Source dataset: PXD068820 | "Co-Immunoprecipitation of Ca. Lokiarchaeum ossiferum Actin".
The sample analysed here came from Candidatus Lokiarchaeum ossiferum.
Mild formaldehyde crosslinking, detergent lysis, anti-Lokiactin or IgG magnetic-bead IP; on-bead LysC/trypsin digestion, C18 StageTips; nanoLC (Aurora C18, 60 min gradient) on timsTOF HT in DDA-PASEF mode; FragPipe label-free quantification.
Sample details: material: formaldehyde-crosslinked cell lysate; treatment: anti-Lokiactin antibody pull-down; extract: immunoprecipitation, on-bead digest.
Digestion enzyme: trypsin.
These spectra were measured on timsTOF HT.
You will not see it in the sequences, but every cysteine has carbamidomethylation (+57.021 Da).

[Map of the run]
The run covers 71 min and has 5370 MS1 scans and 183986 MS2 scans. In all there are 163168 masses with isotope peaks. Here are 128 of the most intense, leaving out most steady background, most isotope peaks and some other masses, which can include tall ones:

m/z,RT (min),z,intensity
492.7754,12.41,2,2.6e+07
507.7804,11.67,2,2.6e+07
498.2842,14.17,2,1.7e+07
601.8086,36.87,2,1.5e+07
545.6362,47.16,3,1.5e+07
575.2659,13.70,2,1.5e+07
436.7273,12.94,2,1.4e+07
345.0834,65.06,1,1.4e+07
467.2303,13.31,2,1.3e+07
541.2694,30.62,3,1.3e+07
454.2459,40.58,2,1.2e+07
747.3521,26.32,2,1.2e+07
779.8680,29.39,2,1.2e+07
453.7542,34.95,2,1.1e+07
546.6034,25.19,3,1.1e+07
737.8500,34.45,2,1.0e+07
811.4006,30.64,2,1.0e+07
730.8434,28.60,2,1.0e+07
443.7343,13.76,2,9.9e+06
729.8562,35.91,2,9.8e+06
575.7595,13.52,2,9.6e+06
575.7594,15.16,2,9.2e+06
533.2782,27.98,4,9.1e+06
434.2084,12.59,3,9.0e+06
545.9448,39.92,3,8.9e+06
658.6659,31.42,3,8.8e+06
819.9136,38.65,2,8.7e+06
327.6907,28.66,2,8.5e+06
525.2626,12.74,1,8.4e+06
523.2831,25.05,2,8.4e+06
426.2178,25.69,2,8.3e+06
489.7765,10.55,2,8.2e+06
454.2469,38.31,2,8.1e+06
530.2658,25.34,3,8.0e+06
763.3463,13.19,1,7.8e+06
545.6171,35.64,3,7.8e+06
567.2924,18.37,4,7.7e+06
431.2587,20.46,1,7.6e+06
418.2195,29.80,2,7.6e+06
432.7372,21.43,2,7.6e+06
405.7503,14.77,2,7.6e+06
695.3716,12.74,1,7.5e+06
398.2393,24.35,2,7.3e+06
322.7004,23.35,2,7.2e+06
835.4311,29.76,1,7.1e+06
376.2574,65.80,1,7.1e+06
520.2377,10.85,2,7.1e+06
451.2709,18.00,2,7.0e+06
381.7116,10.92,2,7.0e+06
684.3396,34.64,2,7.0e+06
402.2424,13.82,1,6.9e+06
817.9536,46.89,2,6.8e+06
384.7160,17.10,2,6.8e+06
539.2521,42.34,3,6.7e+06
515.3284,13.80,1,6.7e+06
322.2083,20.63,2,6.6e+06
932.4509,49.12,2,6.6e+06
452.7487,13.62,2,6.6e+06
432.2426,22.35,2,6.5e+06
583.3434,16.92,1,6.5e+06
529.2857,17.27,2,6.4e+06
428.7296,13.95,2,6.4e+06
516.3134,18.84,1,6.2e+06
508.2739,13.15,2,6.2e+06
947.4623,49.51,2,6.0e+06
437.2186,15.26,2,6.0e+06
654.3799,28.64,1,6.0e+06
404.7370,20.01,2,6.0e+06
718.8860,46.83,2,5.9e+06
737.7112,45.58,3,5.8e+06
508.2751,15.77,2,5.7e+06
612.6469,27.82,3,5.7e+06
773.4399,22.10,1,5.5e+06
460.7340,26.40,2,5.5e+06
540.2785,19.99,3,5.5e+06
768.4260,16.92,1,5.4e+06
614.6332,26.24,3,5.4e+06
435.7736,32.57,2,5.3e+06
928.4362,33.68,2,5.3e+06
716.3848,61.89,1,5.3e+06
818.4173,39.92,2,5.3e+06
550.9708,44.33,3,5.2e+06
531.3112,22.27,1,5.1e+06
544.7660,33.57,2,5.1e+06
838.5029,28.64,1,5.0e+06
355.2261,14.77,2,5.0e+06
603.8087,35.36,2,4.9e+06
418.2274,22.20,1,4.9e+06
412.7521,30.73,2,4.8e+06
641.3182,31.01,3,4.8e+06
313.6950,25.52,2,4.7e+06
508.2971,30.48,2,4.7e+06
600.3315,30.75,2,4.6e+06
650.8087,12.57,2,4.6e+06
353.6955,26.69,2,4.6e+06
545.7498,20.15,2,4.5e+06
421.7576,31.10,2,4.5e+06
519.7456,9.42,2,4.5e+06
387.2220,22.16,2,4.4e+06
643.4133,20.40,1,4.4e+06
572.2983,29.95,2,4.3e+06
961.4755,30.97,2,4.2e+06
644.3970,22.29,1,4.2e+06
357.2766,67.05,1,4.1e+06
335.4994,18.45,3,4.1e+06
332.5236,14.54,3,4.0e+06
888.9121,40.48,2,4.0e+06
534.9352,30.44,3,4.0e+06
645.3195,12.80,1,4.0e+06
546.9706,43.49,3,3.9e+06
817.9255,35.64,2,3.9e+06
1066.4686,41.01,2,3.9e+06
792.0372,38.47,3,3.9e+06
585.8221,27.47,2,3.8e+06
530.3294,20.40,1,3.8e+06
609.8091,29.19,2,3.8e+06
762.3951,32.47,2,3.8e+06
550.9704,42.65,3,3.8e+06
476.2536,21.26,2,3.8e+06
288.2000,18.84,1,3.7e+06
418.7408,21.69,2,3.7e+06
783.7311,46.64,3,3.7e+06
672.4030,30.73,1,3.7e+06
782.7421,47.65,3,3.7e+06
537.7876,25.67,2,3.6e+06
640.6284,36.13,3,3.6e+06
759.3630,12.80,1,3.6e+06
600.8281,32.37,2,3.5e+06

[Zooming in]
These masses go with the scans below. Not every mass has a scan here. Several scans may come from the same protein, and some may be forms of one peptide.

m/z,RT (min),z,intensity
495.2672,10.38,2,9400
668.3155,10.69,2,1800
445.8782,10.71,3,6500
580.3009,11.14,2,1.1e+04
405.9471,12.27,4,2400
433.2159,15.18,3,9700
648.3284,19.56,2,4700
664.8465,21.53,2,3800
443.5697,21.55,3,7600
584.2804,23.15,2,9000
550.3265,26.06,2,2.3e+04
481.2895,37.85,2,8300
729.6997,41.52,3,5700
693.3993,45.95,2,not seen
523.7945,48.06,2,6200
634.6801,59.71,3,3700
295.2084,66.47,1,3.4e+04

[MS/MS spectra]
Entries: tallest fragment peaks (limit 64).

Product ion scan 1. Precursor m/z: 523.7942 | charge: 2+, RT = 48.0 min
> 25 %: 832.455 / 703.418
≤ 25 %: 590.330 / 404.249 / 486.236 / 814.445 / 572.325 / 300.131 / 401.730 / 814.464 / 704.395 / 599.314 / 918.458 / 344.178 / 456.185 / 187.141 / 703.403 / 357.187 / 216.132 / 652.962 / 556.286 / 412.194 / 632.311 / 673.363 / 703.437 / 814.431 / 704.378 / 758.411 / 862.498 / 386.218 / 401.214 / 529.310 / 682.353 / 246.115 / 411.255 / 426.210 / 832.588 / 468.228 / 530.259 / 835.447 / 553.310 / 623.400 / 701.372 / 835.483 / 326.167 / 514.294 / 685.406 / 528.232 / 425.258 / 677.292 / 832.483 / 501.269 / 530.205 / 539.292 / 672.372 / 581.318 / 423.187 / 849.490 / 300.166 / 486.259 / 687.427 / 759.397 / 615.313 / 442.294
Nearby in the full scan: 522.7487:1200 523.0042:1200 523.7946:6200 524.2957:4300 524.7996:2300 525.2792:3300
Suggested sequence: TLEIWGISK
ID confidence: probable
Protein: Uncharacterized protein (NEF87_003829, A0ABY6HVL2)
Fragment annotation: a2 187.14, y2-H2O 216.13, b3-H2O 326.17, b3 344.18, y4 404.25, internal EIWG 486.24, y5-H2O 572.33, y5 590.33, b6-H2O 682.35, y6-H2O 685.41, y6 703.42, y7-H2O 814.45, y7 832.46

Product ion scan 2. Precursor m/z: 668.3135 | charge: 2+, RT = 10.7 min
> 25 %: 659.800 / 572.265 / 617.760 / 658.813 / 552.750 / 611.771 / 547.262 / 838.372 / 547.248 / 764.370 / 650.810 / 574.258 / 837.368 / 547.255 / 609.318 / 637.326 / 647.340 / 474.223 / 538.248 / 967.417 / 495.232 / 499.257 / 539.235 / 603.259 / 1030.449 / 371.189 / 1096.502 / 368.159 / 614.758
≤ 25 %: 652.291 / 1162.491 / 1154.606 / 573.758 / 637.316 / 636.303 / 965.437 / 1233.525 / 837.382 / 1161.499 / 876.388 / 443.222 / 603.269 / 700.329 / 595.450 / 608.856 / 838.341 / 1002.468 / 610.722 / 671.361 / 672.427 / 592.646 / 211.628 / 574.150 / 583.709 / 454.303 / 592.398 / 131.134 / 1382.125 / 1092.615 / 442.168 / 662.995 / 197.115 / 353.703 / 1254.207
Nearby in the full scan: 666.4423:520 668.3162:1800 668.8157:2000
Suggested sequence: IEQQHQEHMR
ID confidence: secure
Protein: Uncharacterized protein (NEF87_003829, A0ABY6HVL2)
Fragment annotation: b3 371.19, y3 443.22, y7-H2O++ 474.22, b4 499.26, y8-H2O++ 538.25, y8++ 547.25, y4 572.27, y9-NH3++ 603.26, y9++ 611.77, b5 636.30, p-NH3++ 659.80, y5 700.33, b6 764.37, y6 837.38, b7-NH3 876.39, y7 965.44, b9 1161.50

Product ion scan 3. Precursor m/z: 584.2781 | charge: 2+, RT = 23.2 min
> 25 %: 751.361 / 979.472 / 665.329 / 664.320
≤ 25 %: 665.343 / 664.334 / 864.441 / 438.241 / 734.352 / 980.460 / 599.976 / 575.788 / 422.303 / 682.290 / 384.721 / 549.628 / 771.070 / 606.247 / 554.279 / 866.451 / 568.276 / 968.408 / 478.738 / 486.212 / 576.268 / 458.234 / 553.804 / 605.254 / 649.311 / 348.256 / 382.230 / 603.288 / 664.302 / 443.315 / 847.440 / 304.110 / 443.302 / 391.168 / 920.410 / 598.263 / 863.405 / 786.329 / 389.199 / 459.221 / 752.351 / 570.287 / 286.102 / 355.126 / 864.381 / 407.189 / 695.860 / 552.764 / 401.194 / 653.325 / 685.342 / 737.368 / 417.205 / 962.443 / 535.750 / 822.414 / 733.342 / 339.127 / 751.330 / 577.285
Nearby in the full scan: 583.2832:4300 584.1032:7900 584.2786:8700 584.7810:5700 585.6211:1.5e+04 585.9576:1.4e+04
Suggested sequence: STDLSPEYQK
ID confidence: secure
Protein: Uncharacterized protein (NEF87_003829, A0ABY6HVL2)
Fragment annotation: b3-H2O 286.10, b3 304.11, b4 417.21, y3 438.24, b5-H2O 486.21, y5 664.33, y6-H2O 733.34, y6 751.36, y7 864.44, y8-NH3 962.44, y8 979.47

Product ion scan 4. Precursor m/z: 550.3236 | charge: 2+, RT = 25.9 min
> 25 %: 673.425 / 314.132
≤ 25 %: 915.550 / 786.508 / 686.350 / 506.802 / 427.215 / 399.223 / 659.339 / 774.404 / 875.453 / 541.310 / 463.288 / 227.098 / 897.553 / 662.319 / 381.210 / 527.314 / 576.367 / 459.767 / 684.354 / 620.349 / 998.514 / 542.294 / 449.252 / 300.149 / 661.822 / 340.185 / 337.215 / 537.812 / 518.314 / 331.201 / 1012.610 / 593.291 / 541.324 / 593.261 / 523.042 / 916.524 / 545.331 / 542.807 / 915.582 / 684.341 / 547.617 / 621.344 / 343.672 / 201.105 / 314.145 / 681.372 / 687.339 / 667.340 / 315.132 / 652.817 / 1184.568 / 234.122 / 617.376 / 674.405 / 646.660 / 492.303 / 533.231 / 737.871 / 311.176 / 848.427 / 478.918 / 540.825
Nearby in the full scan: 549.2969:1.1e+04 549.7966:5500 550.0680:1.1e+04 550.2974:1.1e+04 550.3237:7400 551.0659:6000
Suggested sequence: SPEIPISTKK
ID confidence: secure
Protein: Uncharacterized protein (NEF87_003829, A0ABY6HVL2)
Fragment annotation: b3 314.13, y6++ 337.22, internal PEI 340.19, a4 399.22, b4 427.22, y4 463.29, y9++ 506.80, internal PISTK 527.31, p-H2O++ 541.31, y5 576.37, y6 673.43, y7 786.51, y8-H2O 897.55, y8 915.55, y9 1012.61

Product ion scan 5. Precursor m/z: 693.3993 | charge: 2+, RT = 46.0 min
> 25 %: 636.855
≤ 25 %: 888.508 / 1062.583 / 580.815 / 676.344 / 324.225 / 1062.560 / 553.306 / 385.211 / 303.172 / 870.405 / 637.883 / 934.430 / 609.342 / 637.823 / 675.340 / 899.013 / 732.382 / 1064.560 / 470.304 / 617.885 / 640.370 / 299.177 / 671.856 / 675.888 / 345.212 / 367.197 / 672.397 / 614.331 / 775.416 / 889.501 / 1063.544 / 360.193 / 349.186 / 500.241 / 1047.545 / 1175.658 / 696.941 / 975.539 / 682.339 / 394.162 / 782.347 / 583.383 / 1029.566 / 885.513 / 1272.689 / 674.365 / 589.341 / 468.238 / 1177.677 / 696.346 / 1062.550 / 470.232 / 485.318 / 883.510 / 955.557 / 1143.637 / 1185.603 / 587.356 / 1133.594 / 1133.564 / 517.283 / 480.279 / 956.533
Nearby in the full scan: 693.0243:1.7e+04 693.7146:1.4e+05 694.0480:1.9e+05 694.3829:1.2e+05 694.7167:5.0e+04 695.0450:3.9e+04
Suggested sequence: IPLSSITSIETPK
ID confidence: secure
Protein: GRAM domain-containing protein (NEF87_001544, A0ABY6HRQ8)
Fragment annotation: b3 324.23, y3 345.21, b5-H2O 480.28, y12++ 636.86, y6 674.37, y7 775.42, y8 888.51, y9 975.54, y10 1062.56, y11 1175.66, y12 1272.69

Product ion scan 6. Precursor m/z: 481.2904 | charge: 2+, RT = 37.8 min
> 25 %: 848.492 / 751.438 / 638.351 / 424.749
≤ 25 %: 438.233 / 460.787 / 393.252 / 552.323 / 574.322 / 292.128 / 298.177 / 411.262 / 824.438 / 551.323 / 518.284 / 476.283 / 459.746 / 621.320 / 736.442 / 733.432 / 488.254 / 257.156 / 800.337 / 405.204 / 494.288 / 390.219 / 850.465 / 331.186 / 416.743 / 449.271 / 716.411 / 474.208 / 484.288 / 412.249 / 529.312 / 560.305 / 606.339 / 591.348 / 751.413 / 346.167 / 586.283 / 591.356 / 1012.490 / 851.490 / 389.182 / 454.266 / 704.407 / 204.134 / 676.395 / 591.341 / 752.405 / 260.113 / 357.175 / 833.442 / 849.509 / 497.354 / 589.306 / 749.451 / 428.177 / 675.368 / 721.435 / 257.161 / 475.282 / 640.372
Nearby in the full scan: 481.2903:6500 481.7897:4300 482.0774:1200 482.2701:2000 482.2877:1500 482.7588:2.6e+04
Suggested sequence: IPLSLYQK
ID confidence: secure
Protein: Uncharacterized protein (NEF87_003829, A0ABY6HVL2)
Fragment annotation: y2-H2O 257.16, internal PLS 298.18, b4-H2O 393.25, b4 411.26, y7++ 424.75, y3 438.23, y4 551.32, internal PLSLY 574.32, y5 638.35, y6-H2O 733.43, y6 751.44, y7 848.49

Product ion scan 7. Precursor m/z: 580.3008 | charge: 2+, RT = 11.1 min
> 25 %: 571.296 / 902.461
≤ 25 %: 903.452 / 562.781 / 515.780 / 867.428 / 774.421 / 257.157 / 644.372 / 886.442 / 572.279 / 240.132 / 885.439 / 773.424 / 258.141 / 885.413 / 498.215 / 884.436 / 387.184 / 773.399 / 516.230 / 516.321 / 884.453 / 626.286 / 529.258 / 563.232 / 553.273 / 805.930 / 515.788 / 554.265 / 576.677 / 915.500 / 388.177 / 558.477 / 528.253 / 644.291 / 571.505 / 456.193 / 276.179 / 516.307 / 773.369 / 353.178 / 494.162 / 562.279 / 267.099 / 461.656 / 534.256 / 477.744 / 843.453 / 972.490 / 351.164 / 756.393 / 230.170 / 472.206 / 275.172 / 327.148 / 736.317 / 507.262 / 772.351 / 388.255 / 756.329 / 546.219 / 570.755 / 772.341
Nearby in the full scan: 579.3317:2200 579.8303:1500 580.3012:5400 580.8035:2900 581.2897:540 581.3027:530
Suggested sequence: EKEEQQIQK
ID confidence: secure
Protein: Uncharacterized protein (NEF87_003829, A0ABY6HVL2)
Fragment annotation: b2-H2O 240.13, b2 258.14, y2 275.17, b3 387.18, y3 388.26, b4-H2O 498.22, y8-NH3++ 507.26, y8++ 515.78, b4 516.23, y4 516.32, p-H2O++ 571.30, b5-H2O 626.29, b5 644.29, y5 644.37, y6-NH3 756.39, b6 772.35, y6 773.42, b7-H2O 867.43, y7-H2O 884.45, b7 885.44, y7 902.46

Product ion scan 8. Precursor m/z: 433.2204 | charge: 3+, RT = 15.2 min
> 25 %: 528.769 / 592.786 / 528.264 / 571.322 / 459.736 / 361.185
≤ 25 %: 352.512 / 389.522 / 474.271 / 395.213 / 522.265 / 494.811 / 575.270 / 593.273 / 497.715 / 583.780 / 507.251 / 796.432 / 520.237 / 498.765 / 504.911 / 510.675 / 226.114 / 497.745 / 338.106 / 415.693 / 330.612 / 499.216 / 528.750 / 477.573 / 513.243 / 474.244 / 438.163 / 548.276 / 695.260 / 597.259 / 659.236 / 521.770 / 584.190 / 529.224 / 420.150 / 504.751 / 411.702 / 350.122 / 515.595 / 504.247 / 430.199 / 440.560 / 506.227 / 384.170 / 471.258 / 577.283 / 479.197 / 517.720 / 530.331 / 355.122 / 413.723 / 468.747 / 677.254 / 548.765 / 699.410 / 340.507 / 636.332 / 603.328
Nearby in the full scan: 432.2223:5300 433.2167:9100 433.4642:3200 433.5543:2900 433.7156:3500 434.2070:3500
Suggested sequence: LEHERLESER
ID confidence: probable
Protein: Uncharacterized protein (NEF87_003829, A0ABY6HVL2)
Fragment annotation: y8+++ 352.51, y6++ 395.21, y7++ 459.74, b8++ 497.75, y4 520.24, y8++ 528.26, y8++ M+1 528.77, y9-H2O++ 583.78, y9++ 592.79

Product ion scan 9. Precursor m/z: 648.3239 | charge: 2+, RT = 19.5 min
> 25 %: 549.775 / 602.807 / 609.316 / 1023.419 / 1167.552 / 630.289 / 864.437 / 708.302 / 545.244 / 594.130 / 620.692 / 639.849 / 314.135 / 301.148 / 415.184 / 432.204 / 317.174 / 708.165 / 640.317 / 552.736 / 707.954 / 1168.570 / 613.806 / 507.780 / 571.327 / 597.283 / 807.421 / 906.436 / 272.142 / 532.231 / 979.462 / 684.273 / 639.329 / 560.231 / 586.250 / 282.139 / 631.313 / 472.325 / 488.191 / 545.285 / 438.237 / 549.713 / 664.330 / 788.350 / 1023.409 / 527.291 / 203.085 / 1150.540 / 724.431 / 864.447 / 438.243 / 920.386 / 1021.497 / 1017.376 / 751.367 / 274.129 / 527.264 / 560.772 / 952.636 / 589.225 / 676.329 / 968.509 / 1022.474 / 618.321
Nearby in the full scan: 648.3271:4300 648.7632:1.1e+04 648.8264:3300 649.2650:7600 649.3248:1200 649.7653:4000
Against scan 3, the neutral mass is about 128.09 Da heavier. Recurring here: scan 3's y3, y5, y6, y7 and y8. Shifted by that mass: that scan's b3 to 432.20 (b4 here), b4 to 545.29 (b5 here).
Suggested sequence: KSTDLSPEYQK
ID confidence: secure
Protein: Uncharacterized protein (NEF87_003829, A0ABY6HVL2)
Fragment annotation: b4-NH3 415.18, b4 432.20, y3 438.24, b5-H2O 527.29, b5 545.29, p-H2O++ 639.33, y5 664.33, y6 751.37, y7 864.45, y8 979.46, b9 1021.50, y10-NH3 1150.54, y10 1167.55

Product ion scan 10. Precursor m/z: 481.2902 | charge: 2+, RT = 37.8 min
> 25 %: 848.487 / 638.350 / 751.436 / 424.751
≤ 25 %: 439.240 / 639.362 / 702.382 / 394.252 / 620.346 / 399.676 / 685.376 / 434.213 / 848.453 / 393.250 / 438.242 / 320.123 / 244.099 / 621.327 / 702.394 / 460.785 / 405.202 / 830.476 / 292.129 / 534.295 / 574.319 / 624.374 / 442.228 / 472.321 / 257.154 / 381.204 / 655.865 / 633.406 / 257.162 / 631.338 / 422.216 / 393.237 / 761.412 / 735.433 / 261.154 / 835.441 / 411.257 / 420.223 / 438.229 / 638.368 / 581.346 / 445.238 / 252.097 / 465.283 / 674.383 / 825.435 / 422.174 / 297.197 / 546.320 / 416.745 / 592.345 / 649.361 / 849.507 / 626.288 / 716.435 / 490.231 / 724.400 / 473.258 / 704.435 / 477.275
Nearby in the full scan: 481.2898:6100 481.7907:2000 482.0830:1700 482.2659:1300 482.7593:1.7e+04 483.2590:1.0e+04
The same precursor as scan 6 and at about the same time. Shared peaks include scan 6's b4, y3, y5, y6, y7 and y7++.
Suggested sequence: IPLSLYQK
ID confidence: secure
Protein: Uncharacterized protein (NEF87_003829, A0ABY6HVL2)
Fragment annotation: y2-H2O 257.16, internal YQ 292.13, b4-H2O 393.25, b4 411.26, y3-H2O 420.22, y7++ 424.75, y3 438.23, y4-NH3 534.30, internal PLSLY 574.32, y5-H2O 620.35, y5-NH3 621.33, y5 638.35, internal PLSLYQ 702.38, y6 751.44, y7-H2O 830.48, y7 848.49

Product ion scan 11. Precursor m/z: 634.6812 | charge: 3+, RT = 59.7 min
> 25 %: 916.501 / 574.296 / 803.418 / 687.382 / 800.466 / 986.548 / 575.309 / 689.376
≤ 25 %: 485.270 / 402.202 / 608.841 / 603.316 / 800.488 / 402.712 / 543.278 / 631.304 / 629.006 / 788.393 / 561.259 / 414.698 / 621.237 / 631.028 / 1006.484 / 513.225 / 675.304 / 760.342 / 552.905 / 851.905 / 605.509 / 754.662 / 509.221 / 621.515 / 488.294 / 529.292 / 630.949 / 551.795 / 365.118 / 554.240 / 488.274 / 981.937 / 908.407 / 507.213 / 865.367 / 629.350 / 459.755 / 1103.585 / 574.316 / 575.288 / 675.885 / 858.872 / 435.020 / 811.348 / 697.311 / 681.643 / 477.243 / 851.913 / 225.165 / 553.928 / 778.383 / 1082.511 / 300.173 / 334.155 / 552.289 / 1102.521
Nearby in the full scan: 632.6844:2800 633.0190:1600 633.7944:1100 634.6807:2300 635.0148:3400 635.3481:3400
Suggested sequence: RIFASNNLWIIPSWGK
ID confidence: secure
Protein: Uncharacterized protein (NEF87_003829, A0ABY6HVL2)
Fragment annotation: internal LW 300.17, y4 477.24, y8-NH3++ 485.27, b4 488.29, b9-NH3++ 543.28, b9++ 551.80, y5 574.30, p-NH3+++ 629.01, y6 687.38, b6 689.38, y7 800.47, b7 803.42, b8 916.50, y8 986.55

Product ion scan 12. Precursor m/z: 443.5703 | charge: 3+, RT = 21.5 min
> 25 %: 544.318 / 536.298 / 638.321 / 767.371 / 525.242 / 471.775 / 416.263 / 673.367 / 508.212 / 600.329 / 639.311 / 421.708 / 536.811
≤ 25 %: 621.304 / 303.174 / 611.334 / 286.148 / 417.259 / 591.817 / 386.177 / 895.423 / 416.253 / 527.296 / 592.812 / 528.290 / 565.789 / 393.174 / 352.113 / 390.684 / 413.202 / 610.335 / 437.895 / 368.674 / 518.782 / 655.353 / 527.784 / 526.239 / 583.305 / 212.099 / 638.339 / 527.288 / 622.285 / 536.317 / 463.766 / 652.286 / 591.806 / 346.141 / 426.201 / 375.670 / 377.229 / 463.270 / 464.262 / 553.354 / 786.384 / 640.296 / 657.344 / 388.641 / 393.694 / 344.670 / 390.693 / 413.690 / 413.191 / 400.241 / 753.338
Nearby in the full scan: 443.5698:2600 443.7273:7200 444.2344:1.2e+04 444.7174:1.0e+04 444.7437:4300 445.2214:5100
Suggested sequence: EQERLEQIQR
ID confidence: secure
Protein: Uncharacterized protein (NEF87_003829, A0ABY6HVL2)
Fragment annotation: y2-NH3 286.15, y2 303.17, y3 416.26, p-NH3+++ 437.90, y7-NH3++ 463.27, y7++ 471.78, b4-H2O 525.24, y4-NH3 527.30, y8-NH3++ 527.78, y8-NH3++ M+1 528.29, y8++ 536.30, y4 544.32, y9-NH3++ 591.82, y9++ 600.33, b5-H2O 638.32, b5-NH3 639.31, y5-H2O 655.35, y5 673.37, b6-H2O 767.37, b7-H2O 895.42

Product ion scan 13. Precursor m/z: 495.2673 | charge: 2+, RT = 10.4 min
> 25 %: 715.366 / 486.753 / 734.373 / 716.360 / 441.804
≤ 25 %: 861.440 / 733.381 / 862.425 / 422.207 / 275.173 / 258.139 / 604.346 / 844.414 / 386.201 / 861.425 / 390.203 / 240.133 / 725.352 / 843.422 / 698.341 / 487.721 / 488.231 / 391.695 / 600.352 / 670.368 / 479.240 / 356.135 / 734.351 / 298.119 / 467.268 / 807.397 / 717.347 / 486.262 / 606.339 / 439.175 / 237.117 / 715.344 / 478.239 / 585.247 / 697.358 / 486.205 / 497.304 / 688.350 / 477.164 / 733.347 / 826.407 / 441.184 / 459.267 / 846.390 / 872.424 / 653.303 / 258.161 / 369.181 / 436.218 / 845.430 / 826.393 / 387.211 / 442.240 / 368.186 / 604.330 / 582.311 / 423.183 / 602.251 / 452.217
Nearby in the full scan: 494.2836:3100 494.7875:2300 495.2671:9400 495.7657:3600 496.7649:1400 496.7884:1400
Suggested sequence: KQETIDQK
ID confidence: secure
Protein: Uncharacterized protein (NEF87_003829, A0ABY6HVL2)
Fragment annotation: b2-NH3 240.13, y2 275.17, b3-H2O 368.19, b3-NH3 369.18, b3 386.20, y3 390.20, b7++ 422.21, p-H2O++ 486.26, p-NH3++ 486.75, y5 604.33, b6-H2O 697.36, b6-NH3 698.34, b6 715.37, y6-NH3 716.36, y6 733.38, b7-NH3 826.39, b7 843.42, y7-NH3 844.41, y7 861.43

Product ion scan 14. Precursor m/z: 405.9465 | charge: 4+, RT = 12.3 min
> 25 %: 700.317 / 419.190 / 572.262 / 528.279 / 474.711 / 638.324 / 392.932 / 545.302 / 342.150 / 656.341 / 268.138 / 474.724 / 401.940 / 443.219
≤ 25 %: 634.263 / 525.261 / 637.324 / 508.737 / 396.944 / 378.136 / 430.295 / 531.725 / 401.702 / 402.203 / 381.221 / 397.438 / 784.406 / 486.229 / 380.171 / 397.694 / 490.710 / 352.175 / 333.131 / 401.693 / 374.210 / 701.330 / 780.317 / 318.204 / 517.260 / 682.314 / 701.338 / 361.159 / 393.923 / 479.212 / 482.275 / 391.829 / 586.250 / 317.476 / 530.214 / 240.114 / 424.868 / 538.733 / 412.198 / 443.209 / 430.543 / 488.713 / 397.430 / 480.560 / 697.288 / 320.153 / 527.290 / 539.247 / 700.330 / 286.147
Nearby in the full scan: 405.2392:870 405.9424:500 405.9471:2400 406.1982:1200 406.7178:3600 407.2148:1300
Against scan 2, the neutral mass is about 285.14 Da heavier. Shared peaks include that scan's y3, y4 and y5. Shifted by that mass: that scan's b3 to 656.34 (b5 here), b4 to 784.41 (b6 here).
Suggested sequence: ERIEQQHQEHMR
ID confidence: secure
Protein: Uncharacterized protein (NEF87_003829, A0ABY6HVL2)
Fragment annotation: b2-H2O 268.14, b2 286.15, b5-NH3++ 320.15, y5-NH3++ 342.15, b3-H2O 381.22, p-NH3++++ 401.69, p-NH3++++ M+1 401.94, y6++ 419.19, y3 443.22, y7-NH3++ 474.71, b8++ 525.26, b4 528.28, y8-NH3++ 538.73, y4 572.26, b5-H2O 638.32, b5 656.34, y5-H2O 682.31, y5 700.32, b6 784.41

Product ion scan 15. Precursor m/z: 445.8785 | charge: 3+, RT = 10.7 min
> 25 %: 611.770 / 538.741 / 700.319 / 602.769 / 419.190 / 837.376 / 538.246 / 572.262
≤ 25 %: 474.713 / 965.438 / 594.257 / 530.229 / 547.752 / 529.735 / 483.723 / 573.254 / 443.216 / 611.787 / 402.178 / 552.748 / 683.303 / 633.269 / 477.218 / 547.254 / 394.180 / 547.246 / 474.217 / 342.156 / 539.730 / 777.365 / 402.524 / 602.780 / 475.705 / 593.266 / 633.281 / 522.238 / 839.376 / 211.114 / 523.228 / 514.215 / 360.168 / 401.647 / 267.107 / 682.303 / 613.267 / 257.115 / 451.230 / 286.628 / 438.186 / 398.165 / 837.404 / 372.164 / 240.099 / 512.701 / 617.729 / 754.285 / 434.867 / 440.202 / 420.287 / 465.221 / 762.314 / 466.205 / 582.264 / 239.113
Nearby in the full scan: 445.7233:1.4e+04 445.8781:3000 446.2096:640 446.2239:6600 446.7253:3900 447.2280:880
The same neutral mass as scan 2, in a different charge state and at about the same time. Recurring here: that scan's y3, y4, y5, y6, y7, y8++ and y9++.
Suggested sequence: IEQQHQEHMR
ID confidence: secure
Protein: Uncharacterized protein (NEF87_003829, A0ABY6HVL2)
Fragment annotation: internal EH-CO 239.11, internal EH 267.11, y5-NH3++ 342.16, internal QQH 394.18, y6++ 419.19, p-NH3+++ 440.20, y3 443.22, y7-H2O++ 474.22, y7-NH3++ 474.71, internal QQHQ 522.24, internal EQQH 523.23, y8-H2O++ 538.25, y8-NH3++ 538.74, y8++ 547.25, y4 572.26, y9-H2O++ 602.77, y9++ 611.77, y5-H2O 682.30, y5-NH3 683.30, y5 700.32, y6 837.38, y7 965.44

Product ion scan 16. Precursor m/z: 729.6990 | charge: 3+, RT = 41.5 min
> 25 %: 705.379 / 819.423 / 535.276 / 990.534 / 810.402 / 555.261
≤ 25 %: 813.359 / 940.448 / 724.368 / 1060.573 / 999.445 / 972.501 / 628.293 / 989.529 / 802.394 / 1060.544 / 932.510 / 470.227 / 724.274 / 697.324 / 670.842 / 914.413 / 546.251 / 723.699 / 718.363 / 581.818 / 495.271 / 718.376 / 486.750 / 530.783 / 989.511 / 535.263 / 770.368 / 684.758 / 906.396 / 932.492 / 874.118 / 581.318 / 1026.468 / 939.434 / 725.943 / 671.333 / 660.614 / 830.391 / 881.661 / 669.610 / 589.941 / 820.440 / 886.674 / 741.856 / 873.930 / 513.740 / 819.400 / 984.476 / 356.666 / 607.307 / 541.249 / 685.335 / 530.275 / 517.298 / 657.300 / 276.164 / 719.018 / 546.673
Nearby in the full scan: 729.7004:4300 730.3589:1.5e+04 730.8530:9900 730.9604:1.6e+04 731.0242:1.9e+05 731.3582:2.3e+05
Suggested sequence: FKEEYLESTAGLNGISTEAK
ID confidence: secure
Protein: Uncharacterized protein (NEF87_003829, A0ABY6HVL2)
Fragment annotation: b7++ 470.23, y10-NH3++ 486.75, y10++ 495.27, b8++ 513.74, y11++ 530.78, y5 535.28, b9-H2O++ 555.26, y12++ 581.32, y12++ M+1 581.82, b11++ 628.29, b5 697.32, y7 705.38, p-H2O+++ 723.70, b13++ 741.86, b14++ 770.37, y8-NH3 802.39, b6 810.40, y8 819.42, y9 932.51, b7 939.43, y10-NH3 972.50, y10 989.53, b8 1026.47, y11 1060.57

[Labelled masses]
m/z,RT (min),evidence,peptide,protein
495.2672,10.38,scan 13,KQETIDQK,Uncharacterized protein (A0ABY6HVL2)
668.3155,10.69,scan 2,IEQQHQEHMR,Uncharacterized protein (A0ABY6HVL2)
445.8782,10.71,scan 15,IEQQHQEHMR,Uncharacterized protein (A0ABY6HVL2)
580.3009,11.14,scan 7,EKEEQQIQK,Uncharacterized protein (A0ABY6HVL2)
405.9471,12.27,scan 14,ERIEQQHQEHMR,Uncharacterized protein (A0ABY6HVL2)
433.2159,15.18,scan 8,LEHERLESER,Uncharacterized protein (A0ABY6HVL2)
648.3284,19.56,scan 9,KSTDLSPEYQK,Uncharacterized protein (A0ABY6HVL2)
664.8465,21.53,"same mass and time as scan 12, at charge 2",EQERLEQIQR,Uncharacterized protein (A0ABY6HVL2)
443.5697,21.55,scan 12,EQERLEQIQR,Uncharacterized protein (A0ABY6HVL2)
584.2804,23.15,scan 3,STDLSPEYQK,Uncharacterized protein (A0ABY6HVL2)
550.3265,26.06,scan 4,SPEIPISTKK,Uncharacterized protein (A0ABY6HVL2)
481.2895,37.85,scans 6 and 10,IPLSLYQK,Uncharacterized protein (A0ABY6HVL2)
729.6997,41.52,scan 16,FKEEYLESTAGLNGISTEAK,Uncharacterized protein (A0ABY6HVL2)
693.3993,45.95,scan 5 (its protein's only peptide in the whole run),IPLSSITSIETPK,GRAM domain-containing protein (A0ABY6HRQ8) (rests on one peptide)
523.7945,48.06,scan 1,TLEIWGISK,Uncharacterized protein (A0ABY6HVL2)
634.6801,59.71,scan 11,RIFASNNLWIIPSWGK,Uncharacterized protein (A0ABY6HVL2)
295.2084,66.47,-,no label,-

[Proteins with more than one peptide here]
- Scans 1, 2, 3, 4, 6, 7, 8, 9, 10, 11, 12, 13, 14, 15 and 16: 13 peptides of Uncharacterized protein (NEF87_003829, A0ABY6HVL2). These scans cover residues 4-19, 122-129, 196-215, 309-317, 330-340, 465-474, 492-513, 531-538 and 562-580 of its 648 residues.